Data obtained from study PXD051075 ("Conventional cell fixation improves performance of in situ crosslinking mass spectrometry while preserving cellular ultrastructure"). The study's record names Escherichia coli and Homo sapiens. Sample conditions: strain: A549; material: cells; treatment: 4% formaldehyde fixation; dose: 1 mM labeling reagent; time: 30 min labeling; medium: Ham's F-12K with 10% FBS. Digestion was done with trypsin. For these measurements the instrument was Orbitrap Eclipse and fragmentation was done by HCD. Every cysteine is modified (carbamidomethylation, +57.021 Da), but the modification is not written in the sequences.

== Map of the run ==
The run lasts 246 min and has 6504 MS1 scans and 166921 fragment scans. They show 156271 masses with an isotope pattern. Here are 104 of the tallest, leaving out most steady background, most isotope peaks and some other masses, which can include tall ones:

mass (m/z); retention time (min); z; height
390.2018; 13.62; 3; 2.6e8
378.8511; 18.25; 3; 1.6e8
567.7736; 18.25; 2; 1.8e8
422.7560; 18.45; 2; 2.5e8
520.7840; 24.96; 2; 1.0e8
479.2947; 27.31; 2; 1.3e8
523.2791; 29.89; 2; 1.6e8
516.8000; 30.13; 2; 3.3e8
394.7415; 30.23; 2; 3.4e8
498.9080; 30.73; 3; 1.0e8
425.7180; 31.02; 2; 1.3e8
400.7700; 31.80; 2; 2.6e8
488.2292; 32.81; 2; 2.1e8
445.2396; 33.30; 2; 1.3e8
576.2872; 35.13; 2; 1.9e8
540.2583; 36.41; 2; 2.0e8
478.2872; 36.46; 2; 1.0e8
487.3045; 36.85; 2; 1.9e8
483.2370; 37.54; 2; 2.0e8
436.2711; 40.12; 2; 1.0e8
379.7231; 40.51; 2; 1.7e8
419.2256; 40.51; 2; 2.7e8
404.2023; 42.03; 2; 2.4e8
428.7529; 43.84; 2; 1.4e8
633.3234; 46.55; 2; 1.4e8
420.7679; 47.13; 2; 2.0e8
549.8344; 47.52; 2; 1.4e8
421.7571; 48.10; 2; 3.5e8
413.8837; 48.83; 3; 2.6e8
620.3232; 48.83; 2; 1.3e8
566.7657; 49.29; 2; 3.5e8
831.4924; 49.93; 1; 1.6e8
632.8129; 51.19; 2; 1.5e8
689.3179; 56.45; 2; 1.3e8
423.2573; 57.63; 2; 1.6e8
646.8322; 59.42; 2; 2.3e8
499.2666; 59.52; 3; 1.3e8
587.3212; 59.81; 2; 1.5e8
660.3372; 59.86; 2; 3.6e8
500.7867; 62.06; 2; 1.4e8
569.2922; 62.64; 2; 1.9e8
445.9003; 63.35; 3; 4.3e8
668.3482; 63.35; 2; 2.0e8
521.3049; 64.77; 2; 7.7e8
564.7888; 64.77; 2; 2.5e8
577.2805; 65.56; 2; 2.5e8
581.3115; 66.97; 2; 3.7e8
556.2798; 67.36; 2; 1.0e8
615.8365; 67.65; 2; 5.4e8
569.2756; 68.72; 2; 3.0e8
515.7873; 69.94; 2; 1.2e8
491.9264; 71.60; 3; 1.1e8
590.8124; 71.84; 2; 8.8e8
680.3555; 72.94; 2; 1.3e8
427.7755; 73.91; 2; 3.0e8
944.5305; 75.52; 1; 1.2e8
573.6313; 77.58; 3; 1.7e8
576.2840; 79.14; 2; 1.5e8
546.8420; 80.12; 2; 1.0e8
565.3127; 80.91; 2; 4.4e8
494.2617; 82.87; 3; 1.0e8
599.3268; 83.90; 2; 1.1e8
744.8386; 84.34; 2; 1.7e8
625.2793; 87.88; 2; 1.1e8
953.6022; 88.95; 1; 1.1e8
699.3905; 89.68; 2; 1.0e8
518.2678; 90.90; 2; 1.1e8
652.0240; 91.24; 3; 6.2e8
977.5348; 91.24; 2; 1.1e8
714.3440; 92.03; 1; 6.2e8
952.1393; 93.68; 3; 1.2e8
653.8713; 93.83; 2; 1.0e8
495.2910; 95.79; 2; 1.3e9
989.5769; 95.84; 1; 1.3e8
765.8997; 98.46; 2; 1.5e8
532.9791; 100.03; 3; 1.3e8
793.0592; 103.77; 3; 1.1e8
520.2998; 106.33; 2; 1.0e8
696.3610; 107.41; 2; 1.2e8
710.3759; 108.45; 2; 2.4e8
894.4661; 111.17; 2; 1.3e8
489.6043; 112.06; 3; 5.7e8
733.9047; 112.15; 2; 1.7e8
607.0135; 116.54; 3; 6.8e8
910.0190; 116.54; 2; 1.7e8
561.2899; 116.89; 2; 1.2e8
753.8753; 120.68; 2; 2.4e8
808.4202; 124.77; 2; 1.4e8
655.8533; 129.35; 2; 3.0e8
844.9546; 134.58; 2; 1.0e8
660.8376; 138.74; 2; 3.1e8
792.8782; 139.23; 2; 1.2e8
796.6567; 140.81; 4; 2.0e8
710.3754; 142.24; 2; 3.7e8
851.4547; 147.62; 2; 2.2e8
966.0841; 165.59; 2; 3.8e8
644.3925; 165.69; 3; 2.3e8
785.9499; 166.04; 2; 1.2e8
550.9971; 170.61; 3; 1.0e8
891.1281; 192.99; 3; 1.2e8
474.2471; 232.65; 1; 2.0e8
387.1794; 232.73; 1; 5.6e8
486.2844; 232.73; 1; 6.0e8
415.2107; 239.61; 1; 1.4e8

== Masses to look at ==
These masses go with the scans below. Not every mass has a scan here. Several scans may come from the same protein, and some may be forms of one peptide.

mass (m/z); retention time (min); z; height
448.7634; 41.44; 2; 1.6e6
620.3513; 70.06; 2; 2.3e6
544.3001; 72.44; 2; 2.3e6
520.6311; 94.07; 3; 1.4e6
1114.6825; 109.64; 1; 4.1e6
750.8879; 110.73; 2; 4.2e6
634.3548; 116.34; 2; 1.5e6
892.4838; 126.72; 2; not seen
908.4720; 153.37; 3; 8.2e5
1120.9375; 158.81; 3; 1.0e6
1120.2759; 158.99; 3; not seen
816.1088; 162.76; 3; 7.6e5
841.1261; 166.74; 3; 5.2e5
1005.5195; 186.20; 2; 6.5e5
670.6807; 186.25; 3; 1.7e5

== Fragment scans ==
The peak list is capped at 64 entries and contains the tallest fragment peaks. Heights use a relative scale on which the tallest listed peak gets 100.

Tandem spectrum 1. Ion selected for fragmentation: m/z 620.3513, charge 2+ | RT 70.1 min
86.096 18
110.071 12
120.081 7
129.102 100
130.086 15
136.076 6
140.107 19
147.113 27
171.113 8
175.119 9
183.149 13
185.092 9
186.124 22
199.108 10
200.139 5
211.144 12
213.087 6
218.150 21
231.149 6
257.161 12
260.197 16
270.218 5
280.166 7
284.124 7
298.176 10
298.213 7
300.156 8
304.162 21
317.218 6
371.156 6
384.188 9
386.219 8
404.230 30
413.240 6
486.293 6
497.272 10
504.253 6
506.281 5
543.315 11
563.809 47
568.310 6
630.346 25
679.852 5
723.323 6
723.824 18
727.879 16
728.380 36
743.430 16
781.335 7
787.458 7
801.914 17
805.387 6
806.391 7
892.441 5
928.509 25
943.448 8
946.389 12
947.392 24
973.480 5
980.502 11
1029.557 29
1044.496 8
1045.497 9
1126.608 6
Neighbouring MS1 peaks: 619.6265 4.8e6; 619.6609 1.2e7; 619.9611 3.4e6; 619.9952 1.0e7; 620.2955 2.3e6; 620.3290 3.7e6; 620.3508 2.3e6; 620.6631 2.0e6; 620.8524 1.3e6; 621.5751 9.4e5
Identified fragments: {"y(1) +K": 147.11, "y(2) +I": 260.20, "y(4) +PE": 486.29, "y(5) +G": 543.32, "y(6) +S": 630.35, "y(7) +I": 743.43, "y(9) +GQ": 928.51, "y(10) +T": 1029.56, "y(11) +P": 1126.61, "y(11)^2": 563.81, "b(2) +LP": 211.14, "b(5) +TGQ": 497.27, "b(10)": 980.50, "y(1)-H2O": 129.10, "y(1)-NH3": 130.09, "y(10)-H2O^2": 506.28, "a(2)": 183.15, "internal GPE": 284.12, "internal SGPE": 371.16, "internal PTGQ": 384.19, "immonium L/I": 86.10}
Best candidate: LPTGQISGPEIK - 99%
Source protein: Neuroblast differentiation-associated protein AHNAK (AHNAK, Q09666)
Probably co-isolated: AGKFPSLLTHNENMVAK, 3+, precursor 619.66. Ions: y(2) 218.15, b(3) 257.16, y(3) 317.22, b(4) 404.23, y(7) 805.39

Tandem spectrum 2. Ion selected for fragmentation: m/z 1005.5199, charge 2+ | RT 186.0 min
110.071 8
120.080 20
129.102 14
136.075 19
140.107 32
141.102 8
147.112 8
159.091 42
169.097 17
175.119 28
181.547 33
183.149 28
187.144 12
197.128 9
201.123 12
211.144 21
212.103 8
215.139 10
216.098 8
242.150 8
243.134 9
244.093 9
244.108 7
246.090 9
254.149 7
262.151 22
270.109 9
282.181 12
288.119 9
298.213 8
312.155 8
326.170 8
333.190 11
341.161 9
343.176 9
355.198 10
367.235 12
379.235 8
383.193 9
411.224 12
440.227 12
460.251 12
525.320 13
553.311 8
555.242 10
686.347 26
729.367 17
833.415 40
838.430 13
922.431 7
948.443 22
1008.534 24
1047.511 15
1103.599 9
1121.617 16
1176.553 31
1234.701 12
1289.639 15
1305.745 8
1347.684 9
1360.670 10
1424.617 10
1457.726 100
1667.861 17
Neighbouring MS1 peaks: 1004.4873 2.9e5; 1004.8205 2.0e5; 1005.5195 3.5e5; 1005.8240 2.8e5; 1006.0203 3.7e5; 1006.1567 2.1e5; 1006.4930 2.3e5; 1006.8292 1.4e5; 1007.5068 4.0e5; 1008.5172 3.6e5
Identified fragments: {"y(1) +R": 175.12, "y(4) +GID": 460.25, "y(6) +PE": 686.35, "y(7) +F": 833.42, "y(8) +D": 948.44, "y(9) +V": 1047.51, "y(10) +E": 1176.55, "y(11) +I": 1289.64, "y(12) +A": 1360.67, "y(13) +P": 1457.73, "y(13)^2": 729.37, "y(15) +PL": 1667.86, "b(3) +VGW": 343.18, "b(4) +P": 440.23, "b(5) +L": 553.31, "a(2)": 129.10, "a(5)": 525.32, "internal PA-CO": 141.10, "internal PA": 169.10, "internal PL-CO": 183.15, "internal PL": 211.14, "internal IE-CO": 215.14, "internal IE": 243.13, "internal GW": 244.11, "internal LPA": 282.18, "internal GWP": 341.16, "internal PLPA": 379.24, "internal PAIE": 411.22, "immonium F": 120.08, "immonium W": 159.09}
Best candidate: VGWPLPAIEVDFPEGIDR - 99%
Source protein: Probable ATP-dependent RNA helicase DHX37 (DHX37, Q8IY37)

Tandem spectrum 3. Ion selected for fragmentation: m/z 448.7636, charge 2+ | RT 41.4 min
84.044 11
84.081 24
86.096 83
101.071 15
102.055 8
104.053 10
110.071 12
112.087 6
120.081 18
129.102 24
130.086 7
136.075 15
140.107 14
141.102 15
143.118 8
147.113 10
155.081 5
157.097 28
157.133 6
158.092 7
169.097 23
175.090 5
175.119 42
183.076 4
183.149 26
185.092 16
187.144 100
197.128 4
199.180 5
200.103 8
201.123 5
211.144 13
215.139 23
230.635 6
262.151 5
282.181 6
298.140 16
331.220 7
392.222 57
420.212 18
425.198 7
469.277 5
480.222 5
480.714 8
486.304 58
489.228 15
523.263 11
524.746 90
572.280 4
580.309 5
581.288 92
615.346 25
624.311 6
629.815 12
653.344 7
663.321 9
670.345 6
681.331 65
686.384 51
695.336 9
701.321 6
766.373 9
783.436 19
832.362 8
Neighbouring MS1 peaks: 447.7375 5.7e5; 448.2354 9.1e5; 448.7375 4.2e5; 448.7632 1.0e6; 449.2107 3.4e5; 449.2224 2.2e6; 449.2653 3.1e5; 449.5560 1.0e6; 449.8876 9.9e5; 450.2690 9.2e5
Identified fragments: {"y(1) +R": 175.12, "y(4) +ITP": 486.30, "y(5) +E": 615.35, "b(2) +K(prop)P": 282.18, "y(1)-NH3": 158.09, "y(4)-NH3": 469.28, "a(1)": 157.13, "immonium E-H2O": 84.04, "immonium L/I": 86.10, "immonium E": 102.06, "immonium R-NH3": 112.09}
Best candidate: K(prop)PEITPR - 30%; or LPGAPISNK - 5%; or something unlisted - 65%
Source protein: SH3 domain-containing protein 19 (SH3D19, Q5HYK7), if the peptide is right

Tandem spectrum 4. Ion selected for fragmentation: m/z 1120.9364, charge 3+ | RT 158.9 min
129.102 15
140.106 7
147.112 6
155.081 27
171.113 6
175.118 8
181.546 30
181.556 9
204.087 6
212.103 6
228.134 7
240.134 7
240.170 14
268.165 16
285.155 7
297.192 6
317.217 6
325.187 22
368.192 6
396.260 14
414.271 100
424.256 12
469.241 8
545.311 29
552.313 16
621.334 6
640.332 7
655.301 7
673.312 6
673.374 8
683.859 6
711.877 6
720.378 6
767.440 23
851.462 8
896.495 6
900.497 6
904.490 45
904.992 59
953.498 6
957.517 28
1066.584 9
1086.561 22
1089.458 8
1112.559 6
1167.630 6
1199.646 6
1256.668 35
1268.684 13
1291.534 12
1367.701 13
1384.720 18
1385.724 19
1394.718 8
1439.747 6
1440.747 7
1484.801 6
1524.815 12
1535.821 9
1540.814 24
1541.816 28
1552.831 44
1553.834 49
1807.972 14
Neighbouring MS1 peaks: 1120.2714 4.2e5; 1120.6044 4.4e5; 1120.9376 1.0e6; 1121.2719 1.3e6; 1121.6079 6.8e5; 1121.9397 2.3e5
Identified fragments: {"y(1) +K": 147.11, "y(3) +GI": 317.22, "y(4) +P": 414.27, "y(5) +M": 545.31, "y(6) +Q": 673.37, "y(8) +NL": 900.50, "y(9) +G": 957.52, "y(10) +E": 1086.56, "y(11) +L": 1199.65, "y(12) +G": 1256.67, "y(13) +Q": 1384.72, "y(15) +GV": 1540.81, "y(18) +PGI": 1807.97, "y(18)^2": 904.49, "b(8)": 673.31, "b(14)": 1268.68, "b(17) +GGG": 1439.75, "b(17)^2": 720.38, "b(18) +L": 1552.83, "y(1)-H2O": 129.10, "y(4)-H2O": 396.26, "y(13)-NH3": 1367.70, "y(13)-H2O^2": 683.86, "b(3)-H2O": 240.13, "b(5)-H2O": 368.19, "b(6)-H2O": 469.24, "b(8)-H2O": 655.30, "b(11)-H2O": 953.50, "b(34)-H2O^2": 1541.82, "internal GP": 155.08, "internal LG": 171.11, "internal VQ": 228.13, "internal GLP": 268.17, "internal GVQ": 285.16, "internal GGLP": 325.19, "internal PGIGV": 424.26, "internal PGIGVQ": 552.31, "y(18)^2 13C": 904.99, "y(13) 13C": 1385.72, "b(17) 13C": 1440.75, "b(18) 13C": 1553.83}
Best candidate: GSLGATGEIKGPTVGGGLPGIGVQGLEGNLQMPGIK as its M+1 isotope - 90%
Source protein: Neuroblast differentiation-associated protein AHNAK (AHNAK, Q09666)

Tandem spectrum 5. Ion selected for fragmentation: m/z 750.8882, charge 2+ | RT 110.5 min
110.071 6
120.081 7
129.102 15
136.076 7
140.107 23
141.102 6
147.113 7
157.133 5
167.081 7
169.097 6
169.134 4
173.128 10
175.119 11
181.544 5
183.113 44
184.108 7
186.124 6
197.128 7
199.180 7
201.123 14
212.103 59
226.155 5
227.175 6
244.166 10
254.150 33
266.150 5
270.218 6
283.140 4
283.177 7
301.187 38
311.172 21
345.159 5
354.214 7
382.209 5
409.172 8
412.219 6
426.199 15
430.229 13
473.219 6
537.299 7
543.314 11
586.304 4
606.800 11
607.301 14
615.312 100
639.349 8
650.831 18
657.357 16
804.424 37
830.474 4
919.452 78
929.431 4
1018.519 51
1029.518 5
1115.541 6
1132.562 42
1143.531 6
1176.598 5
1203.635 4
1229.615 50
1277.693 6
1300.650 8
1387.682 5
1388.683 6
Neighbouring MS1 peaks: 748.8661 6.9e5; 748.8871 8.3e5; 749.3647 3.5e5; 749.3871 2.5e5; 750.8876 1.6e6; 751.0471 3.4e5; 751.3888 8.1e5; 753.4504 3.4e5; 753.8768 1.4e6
Identified fragments: {"y(1) +K": 147.11, "y(2) +P": 244.17, "y(3) +G": 301.19, "y(4) +E": 430.23, "y(5) +L": 543.31, "y(6) +N": 657.36, "y(7) +F": 804.42, "y(8) +D": 919.45, "y(9) +V": 1018.52, "y(10) +N": 1132.56, "y(11) +P": 1229.62, "y(11)^2": 615.31, "y(12) +A": 1300.65, "y(12)^2": 650.83, "y(13) +S": 1387.68, "b(2) +IS": 201.12, "y(1)-H2O": 129.10, "y(2)-H2O": 226.16, "y(3)-H2O": 283.18, "y(4)-H2O": 412.22, "y(6)-H2O": 639.35, "y(10)-NH3": 1115.54, "y(11)-NH3^2": 606.80, "b(2)-H2O": 183.11, "b(3)-H2O": 254.15, "a(2)": 173.13, "internal AP-CO": 141.10, "internal AP": 169.10, "internal PN-CO": 184.11, "internal PN": 212.10, "internal APN": 283.14, "internal PNV": 311.17, "internal APNV": 382.21, "internal PNVD": 426.20, "immonium F": 120.08, "y(11)-NH3^2 13C": 607.30, "y(13) 13C": 1388.68}
Best candidate: ISAPNVDFNLEGPK - 99%
Source protein: Neuroblast differentiation-associated protein AHNAK (AHNAK, Q09666)

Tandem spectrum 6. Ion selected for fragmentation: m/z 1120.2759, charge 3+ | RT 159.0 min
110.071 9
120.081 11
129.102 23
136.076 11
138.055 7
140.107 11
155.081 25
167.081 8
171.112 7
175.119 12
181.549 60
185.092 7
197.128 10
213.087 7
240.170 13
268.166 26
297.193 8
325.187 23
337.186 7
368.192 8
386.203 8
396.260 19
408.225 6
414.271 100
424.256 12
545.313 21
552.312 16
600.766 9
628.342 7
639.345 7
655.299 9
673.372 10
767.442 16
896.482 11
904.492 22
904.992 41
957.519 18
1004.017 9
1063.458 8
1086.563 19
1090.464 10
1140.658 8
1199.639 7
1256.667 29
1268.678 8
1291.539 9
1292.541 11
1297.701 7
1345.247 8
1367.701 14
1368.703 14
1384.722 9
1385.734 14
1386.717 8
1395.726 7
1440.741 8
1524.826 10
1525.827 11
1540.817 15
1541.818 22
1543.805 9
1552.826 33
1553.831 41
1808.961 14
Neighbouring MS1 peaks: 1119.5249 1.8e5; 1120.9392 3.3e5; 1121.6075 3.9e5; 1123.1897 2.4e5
Identified fragments: {"y(4)": 414.27, "y(5) +M": 545.31, "y(6) +Q": 673.37, "y(6)^2": 337.19, "y(9) +GNL": 957.52, "y(10) +E": 1086.56, "y(11) +L": 1199.64, "y(12) +G": 1256.67, "y(13) +Q": 1384.72, "y(15) +GV": 1540.82, "y(18)^2 +PGI": 904.49, "y(1)-H2O": 129.10, "y(4)-H2O": 396.26, "y(13)-NH3": 1367.70, "b(9)-NH3": 896.48, "internal GLP": 268.17, "internal GGLP": 325.19, "internal PGIGV": 424.26, "internal PGIGVQ": 552.31, "y(18)^2 13C": 904.99, "y(13)-NH3 13C": 1368.70, "y(13) 13C": 1385.73, "y(15) 13C": 1541.82}
Best candidate: SLGATGEIK(prop)GPTVGGGLPGIGVQGLEGNLQMPGIK - 40%; or something unlisted - 60%
Source protein: Neuroblast differentiation-associated protein AHNAK (AHNAK, Q09666), if the peptide is right

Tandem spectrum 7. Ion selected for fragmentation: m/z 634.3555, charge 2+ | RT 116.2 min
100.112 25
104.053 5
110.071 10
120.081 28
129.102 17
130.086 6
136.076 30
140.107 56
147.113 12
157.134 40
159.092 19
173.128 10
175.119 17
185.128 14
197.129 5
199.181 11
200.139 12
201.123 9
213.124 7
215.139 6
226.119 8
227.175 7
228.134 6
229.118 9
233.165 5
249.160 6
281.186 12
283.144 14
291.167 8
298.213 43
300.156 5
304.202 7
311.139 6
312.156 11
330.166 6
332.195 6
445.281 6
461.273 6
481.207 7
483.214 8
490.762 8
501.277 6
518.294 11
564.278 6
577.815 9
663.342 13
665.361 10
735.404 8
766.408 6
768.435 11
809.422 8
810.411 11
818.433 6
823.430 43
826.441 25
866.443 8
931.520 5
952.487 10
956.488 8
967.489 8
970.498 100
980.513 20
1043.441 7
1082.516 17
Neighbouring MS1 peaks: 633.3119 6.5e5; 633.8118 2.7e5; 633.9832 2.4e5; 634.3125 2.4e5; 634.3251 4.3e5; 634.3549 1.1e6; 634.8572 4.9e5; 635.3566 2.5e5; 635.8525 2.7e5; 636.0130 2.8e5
Identified fragments: {"y(1) +K": 147.11, "y(3) +GS": 291.17, "y(5) +GL": 461.27, "y(6) +G": 518.29, "y(7) +F": 665.36, "y(8) +T": 766.41, "y(9) +G": 823.43, "y(10) +F": 970.50, "y(11)^2 +K(prop)": 577.82, "b(2) +LK(prop)": 298.21, "b(3) +F": 445.28, "y(1)-H2O": 129.10, "y(1)-NH3": 130.09, "y(10)-H2O": 952.49, "b(2)-NH3": 281.19, "internal GGL": 228.13, "immonium F": 120.08}
Best candidate: LK(prop)FGTFGGLGSK - 90%
Source protein: Neuroblast differentiation-associated protein AHNAK (AHNAK, Q09666)

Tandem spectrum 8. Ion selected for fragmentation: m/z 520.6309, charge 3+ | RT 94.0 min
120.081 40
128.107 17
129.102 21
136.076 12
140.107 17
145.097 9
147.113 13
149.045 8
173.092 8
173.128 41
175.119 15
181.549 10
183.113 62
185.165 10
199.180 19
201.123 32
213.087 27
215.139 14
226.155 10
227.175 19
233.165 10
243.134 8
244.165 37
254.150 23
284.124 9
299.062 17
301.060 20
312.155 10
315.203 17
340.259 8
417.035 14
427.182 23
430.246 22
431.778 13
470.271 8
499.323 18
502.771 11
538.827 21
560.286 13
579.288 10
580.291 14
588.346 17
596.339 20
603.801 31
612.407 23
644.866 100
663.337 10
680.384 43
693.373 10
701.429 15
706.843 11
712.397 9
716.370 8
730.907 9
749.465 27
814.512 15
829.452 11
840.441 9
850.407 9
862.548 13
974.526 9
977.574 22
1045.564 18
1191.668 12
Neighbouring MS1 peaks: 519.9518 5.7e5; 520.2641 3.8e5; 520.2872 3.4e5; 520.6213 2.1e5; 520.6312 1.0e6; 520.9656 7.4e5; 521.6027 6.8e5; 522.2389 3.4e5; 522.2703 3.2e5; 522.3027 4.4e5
Identified fragments: {"y(1) +K": 147.11, "y(2) +P": 244.17, "y(3) +A": 315.20, "y(4) +K(prop)": 499.32, "y(5) +L": 612.41, "y(6) +H": 749.47, "y(7) +L": 862.55, "y(7)^2": 431.78, "y(8) +D": 977.57, "y(9)^2 +V": 538.83, "y(10) +D": 1191.67, "y(10)^2": 596.34, "y(11)^2 +P": 644.87, "y(11)^3": 430.25, "y(12)^2 +A": 680.38, "y(13)^2 +T": 730.91, "b(2) +VT": 201.12, "y(1)-H2O": 129.10, "y(2)-H2O": 226.16, "b(2)-H2O": 183.11, "b(3)-H2O": 254.15, "a(2)": 173.13, "internal TA-CO": 145.10, "internal TA": 173.09, "internal PD": 213.09, "internal APD": 284.12, "internal PDV": 312.16, "internal PDVD": 427.18}
Best candidate: VTAPDVDLHLK(prop)APK - 90%
Source protein: Neuroblast differentiation-associated protein AHNAK (AHNAK, Q09666)

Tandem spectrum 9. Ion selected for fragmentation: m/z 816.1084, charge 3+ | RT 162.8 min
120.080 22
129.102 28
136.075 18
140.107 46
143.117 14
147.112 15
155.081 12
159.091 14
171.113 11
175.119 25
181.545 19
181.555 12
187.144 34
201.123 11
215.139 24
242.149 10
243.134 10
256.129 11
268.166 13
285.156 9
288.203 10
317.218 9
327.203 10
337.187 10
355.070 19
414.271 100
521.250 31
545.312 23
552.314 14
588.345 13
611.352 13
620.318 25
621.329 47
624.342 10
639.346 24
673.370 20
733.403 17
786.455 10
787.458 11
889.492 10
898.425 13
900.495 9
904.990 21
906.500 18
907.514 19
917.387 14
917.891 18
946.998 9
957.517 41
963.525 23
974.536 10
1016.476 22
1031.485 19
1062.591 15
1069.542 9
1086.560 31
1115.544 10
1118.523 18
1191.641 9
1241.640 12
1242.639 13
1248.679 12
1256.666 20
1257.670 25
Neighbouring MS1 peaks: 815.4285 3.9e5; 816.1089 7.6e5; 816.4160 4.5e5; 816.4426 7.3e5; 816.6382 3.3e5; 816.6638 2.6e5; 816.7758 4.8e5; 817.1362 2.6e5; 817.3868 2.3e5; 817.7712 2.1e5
Identified fragments: {"y(1) +K": 147.11, "y(3) +GI": 317.22, "y(4) +P": 414.27, "y(5) +M": 545.31, "y(6) +Q": 673.37, "y(6)^2": 337.19, "y(7) +L": 786.46, "y(8) +N": 900.50, "y(9) +G": 957.52, "y(10) +E": 1086.56, "y(12) +GL": 1256.67, "b(2) +GP": 155.08, "b(3) +T": 256.13, "b(8)": 639.35, "b(11) +PGI": 906.50, "b(12) +G": 963.53, "b(13) +V": 1062.59, "y(1)-H2O": 129.10, "y(10)-NH3": 1069.54, "y(12)-NH3^2": 620.32, "b(8)-H2O": 621.33, "a(8)": 611.35, "internal GL-CO": 143.12, "internal GL": 171.11, "internal TV": 201.12, "internal LE-CO": 215.14, "internal LQ": 242.15, "internal LE": 243.13, "internal GLP": 268.17, "internal GVQ": 285.16, "internal GIGV": 327.20, "internal PGIGVQ": 552.31, "y(12) 13C": 1257.67}
Best candidate: GPTVGGGLPGIGVQGLEGNLQMPGIK - 99%
Source protein: Neuroblast differentiation-associated protein AHNAK (AHNAK, Q09666)

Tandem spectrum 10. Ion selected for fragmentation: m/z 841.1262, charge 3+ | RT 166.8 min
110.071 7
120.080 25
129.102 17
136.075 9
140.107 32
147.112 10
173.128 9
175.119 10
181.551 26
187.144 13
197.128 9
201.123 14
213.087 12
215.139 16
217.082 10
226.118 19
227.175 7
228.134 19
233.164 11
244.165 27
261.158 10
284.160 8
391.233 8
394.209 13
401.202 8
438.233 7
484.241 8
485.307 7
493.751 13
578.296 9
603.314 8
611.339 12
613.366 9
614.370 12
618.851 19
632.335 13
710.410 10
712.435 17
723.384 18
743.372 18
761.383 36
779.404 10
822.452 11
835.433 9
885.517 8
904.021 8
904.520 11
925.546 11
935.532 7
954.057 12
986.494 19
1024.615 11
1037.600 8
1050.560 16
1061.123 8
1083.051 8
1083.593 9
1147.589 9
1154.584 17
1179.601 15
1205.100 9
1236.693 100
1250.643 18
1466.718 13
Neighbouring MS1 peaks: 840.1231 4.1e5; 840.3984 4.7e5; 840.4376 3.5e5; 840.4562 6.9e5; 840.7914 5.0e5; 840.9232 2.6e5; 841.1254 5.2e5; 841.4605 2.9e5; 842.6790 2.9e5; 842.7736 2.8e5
Identified fragments: {"y(1) +K": 147.11, "y(2) +P": 244.17, "y(4) +K(prop)G": 485.31, "y(6) +NL": 712.44, "y(8) +NV": 925.55, "y(9) +V": 1024.62, "y(11) +PD": 1236.69, "y(11)^2": 618.85, "b(6)": 603.31, "b(8) +SA": 761.38, "b(10) +PQ": 986.49, "y(1)-H2O": 129.10, "y(3)-NH3": 284.16, "b(8)-H2O": 743.37, "b(12)-H2O": 1154.58, "immonium F": 120.08}
Best candidate: TPSFGISAPQVSIPDVNVNLK(prop)GPK - 40%; or something unlisted - 60%
Source protein: Neuroblast differentiation-associated protein AHNAK (AHNAK, Q09666), if the peptide is right

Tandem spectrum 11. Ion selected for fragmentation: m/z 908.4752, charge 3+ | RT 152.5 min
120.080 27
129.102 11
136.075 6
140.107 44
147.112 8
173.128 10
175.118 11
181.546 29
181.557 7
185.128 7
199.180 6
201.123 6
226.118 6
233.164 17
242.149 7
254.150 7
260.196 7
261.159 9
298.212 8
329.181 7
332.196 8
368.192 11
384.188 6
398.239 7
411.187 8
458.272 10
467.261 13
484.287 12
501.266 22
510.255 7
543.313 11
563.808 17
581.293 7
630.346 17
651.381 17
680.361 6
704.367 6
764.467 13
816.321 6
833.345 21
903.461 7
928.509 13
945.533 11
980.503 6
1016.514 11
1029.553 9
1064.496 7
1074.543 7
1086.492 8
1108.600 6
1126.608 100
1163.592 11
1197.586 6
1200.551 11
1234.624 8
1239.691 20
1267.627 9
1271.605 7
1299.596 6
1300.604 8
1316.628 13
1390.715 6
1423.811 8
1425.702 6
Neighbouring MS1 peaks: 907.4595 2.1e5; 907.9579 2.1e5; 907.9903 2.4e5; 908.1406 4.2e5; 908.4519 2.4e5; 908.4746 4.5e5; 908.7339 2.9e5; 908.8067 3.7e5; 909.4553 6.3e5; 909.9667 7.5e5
Identified fragments: {"y(1) +K": 147.11, "y(2) +I": 260.20, "y(5) +GPE": 543.31, "y(6) +S": 630.35, "y(9) +GQI": 928.51, "y(10) +T": 1029.55, "y(11) +P": 1126.61, "y(11)^2": 563.81, "y(12) +L": 1239.69, "y(13) +K(prop)": 1423.81, "y(18)^2": 945.53, "b(8)": 833.35, "b(11) +PGV": 1086.49, "b(13) +NV": 1299.60, "y(1)-H2O": 129.10, "y(11)-H2O": 1108.60, "b(8)-NH3": 816.32, "a(13)": 1271.61, "internal PGV": 254.15, "internal QIS": 329.18, "internal PGVN": 368.19, "internal PTGQ": 384.19, "internal NVK(prop)": 398.24, "internal PGVNV": 467.26, "internal PGVNVK(prop)": 651.38, "b(13) 13C": 1300.60}
Best candidate: SSGCDVNLPGVNVK(prop)LPTGQISGPEIK as its M+1 isotope - 40%; or something unlisted - 60%
Source protein: Neuroblast differentiation-associated protein AHNAK (AHNAK, Q09666), if the peptide is right

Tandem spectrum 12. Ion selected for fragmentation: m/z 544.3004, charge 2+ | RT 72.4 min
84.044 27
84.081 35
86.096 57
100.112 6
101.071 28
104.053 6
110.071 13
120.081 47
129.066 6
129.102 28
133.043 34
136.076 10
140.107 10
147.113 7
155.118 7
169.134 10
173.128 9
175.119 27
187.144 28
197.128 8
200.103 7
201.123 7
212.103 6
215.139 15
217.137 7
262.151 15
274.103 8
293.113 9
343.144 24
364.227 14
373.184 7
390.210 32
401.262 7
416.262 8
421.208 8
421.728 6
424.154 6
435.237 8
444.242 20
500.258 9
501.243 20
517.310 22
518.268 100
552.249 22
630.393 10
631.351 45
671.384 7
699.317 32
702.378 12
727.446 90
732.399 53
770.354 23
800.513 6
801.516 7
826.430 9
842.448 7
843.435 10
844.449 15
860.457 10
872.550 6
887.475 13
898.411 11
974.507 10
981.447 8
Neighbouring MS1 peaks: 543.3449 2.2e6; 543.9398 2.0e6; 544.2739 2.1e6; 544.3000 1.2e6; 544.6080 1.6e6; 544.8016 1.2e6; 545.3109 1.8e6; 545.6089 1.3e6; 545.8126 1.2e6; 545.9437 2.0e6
Identified fragments: {"y(1) +R": 175.12, "y(4) +ALG": 416.26, "y(5) +T": 517.31, "y(6) +I": 630.39, "y(7) +P": 727.45, "y(7)^2": 364.23, "y(8) +C": 887.48, "y(8)^2": 444.24, "y(9) +S": 974.51, "b(2) +LS": 201.12, "y(8)-H2O^2": 435.24, "b(3)-H2O": 343.14, "a(2)": 173.13, "immonium L/I": 86.10, "immonium C(cam)": 133.04}
Best candidate: LSCPITALGR - 99%
Source protein: Probable ATP-dependent RNA helicase DHX37 (DHX37, Q8IY37)
Probably co-isolated: KYEMFAQTLQQSR, 3+, precursor 543.94. Ions: y(2) 262.15, y(3) 390.21, b(3) 421.21, y(4) 518.27, b(4) 552.25, y(5) 631.35, b(5) 699.32, y(6) 732.40, b(6) 770.35, y(7) 860.46, b(7) 898.41

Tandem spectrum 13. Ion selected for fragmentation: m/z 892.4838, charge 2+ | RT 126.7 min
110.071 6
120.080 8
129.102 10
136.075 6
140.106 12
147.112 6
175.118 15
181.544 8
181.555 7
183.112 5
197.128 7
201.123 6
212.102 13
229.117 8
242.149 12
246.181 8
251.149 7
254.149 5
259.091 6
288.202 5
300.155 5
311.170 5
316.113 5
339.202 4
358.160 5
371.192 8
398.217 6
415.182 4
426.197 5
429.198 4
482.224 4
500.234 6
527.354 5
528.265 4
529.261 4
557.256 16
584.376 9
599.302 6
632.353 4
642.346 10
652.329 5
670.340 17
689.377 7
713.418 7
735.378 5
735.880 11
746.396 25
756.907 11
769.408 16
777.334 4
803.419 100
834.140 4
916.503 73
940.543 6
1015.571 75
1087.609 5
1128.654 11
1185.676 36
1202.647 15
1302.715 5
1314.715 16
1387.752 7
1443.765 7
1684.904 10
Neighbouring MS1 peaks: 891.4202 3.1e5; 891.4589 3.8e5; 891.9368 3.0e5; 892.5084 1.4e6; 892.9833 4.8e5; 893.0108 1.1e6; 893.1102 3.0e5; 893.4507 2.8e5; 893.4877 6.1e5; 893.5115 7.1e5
Identified fragments: {"y(1) +K": 147.11, "y(2) +V": 246.18, "y(4) +PK(prop)": 527.35, "y(5) +G": 584.38, "y(6) +E": 713.42, "y(8) +NL": 940.54, "y(9) +F": 1087.61, "y(10) +D": 1202.65, "y(13)^2 +PNV": 756.91, "b(2) +IS": 201.12, "y(1)-H2O": 129.10, "y(11)-H2O^2": 642.35, "b(2)-H2O": 183.11, "b(3)-H2O": 254.15, "immonium F": 120.08}
Best candidate: ISAPNVDFNLEGPK(prop)VK - 40%; or something unlisted - 60%
Source protein: Neuroblast differentiation-associated protein AHNAK (AHNAK, Q09666), if the peptide is right

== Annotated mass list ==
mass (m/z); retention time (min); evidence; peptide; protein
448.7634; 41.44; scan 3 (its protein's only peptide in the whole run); K(prop)PEITPR (only a guess); SH3D19, if the peptide is right (rests on one peptide)
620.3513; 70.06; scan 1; LPTGQISGPEIK; AHNAK
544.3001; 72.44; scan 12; LSCPITALGR; DHX37
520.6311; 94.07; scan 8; VTAPDVDLHLK(prop)APK; AHNAK
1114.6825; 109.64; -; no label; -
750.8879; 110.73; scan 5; ISAPNVDFNLEGPK; AHNAK
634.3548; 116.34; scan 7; LK(prop)FGTFGGLGSK; AHNAK
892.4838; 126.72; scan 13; ISAPNVDFNLEGPK(prop)VK (only a guess); AHNAK, if the peptide is right
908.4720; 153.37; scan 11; SSGCDVNLPGVNVK(prop)LPTGQISGPEIK as its M+1 isotope (only a guess); AHNAK, if the peptide is right
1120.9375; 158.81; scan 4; GSLGATGEIKGPTVGGGLPGIGVQGLEGNLQMPGIK as its M+1 isotope; AHNAK
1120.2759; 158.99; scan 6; SLGATGEIK(prop)GPTVGGGLPGIGVQGLEGNLQMPGIK (only a guess); AHNAK, if the peptide is right
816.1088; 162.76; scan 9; GPTVGGGLPGIGVQGLEGNLQMPGIK; AHNAK
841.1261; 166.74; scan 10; TPSFGISAPQVSIPDVNVNLK(prop)GPK (only a guess); AHNAK, if the peptide is right
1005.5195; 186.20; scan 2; VGWPLPAIEVDFPEGIDR; DHX37
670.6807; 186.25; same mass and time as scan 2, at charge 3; VGWPLPAIEVDFPEGIDR; DHX37

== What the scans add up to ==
- Scans 1, 4, 5, 7, 8 and 9: 6 peptides of Neuroblast differentiation-associated protein AHNAK (AHNAK, Q09666). These scans cover residues 4916-4929, 5447-5460, 5463-5498, 5513-5524 and 5820-5831 of its 5890 residues. Scans 6, 10, 11 and 13 may belong here too.
- Scans 2 and 12: 2 peptides of Probable ATP-dependent RNA helicase DHX37 (DHX37, Q8IY37). These scans cover residues 764-773 and 1043-1060 of its 1157 residues.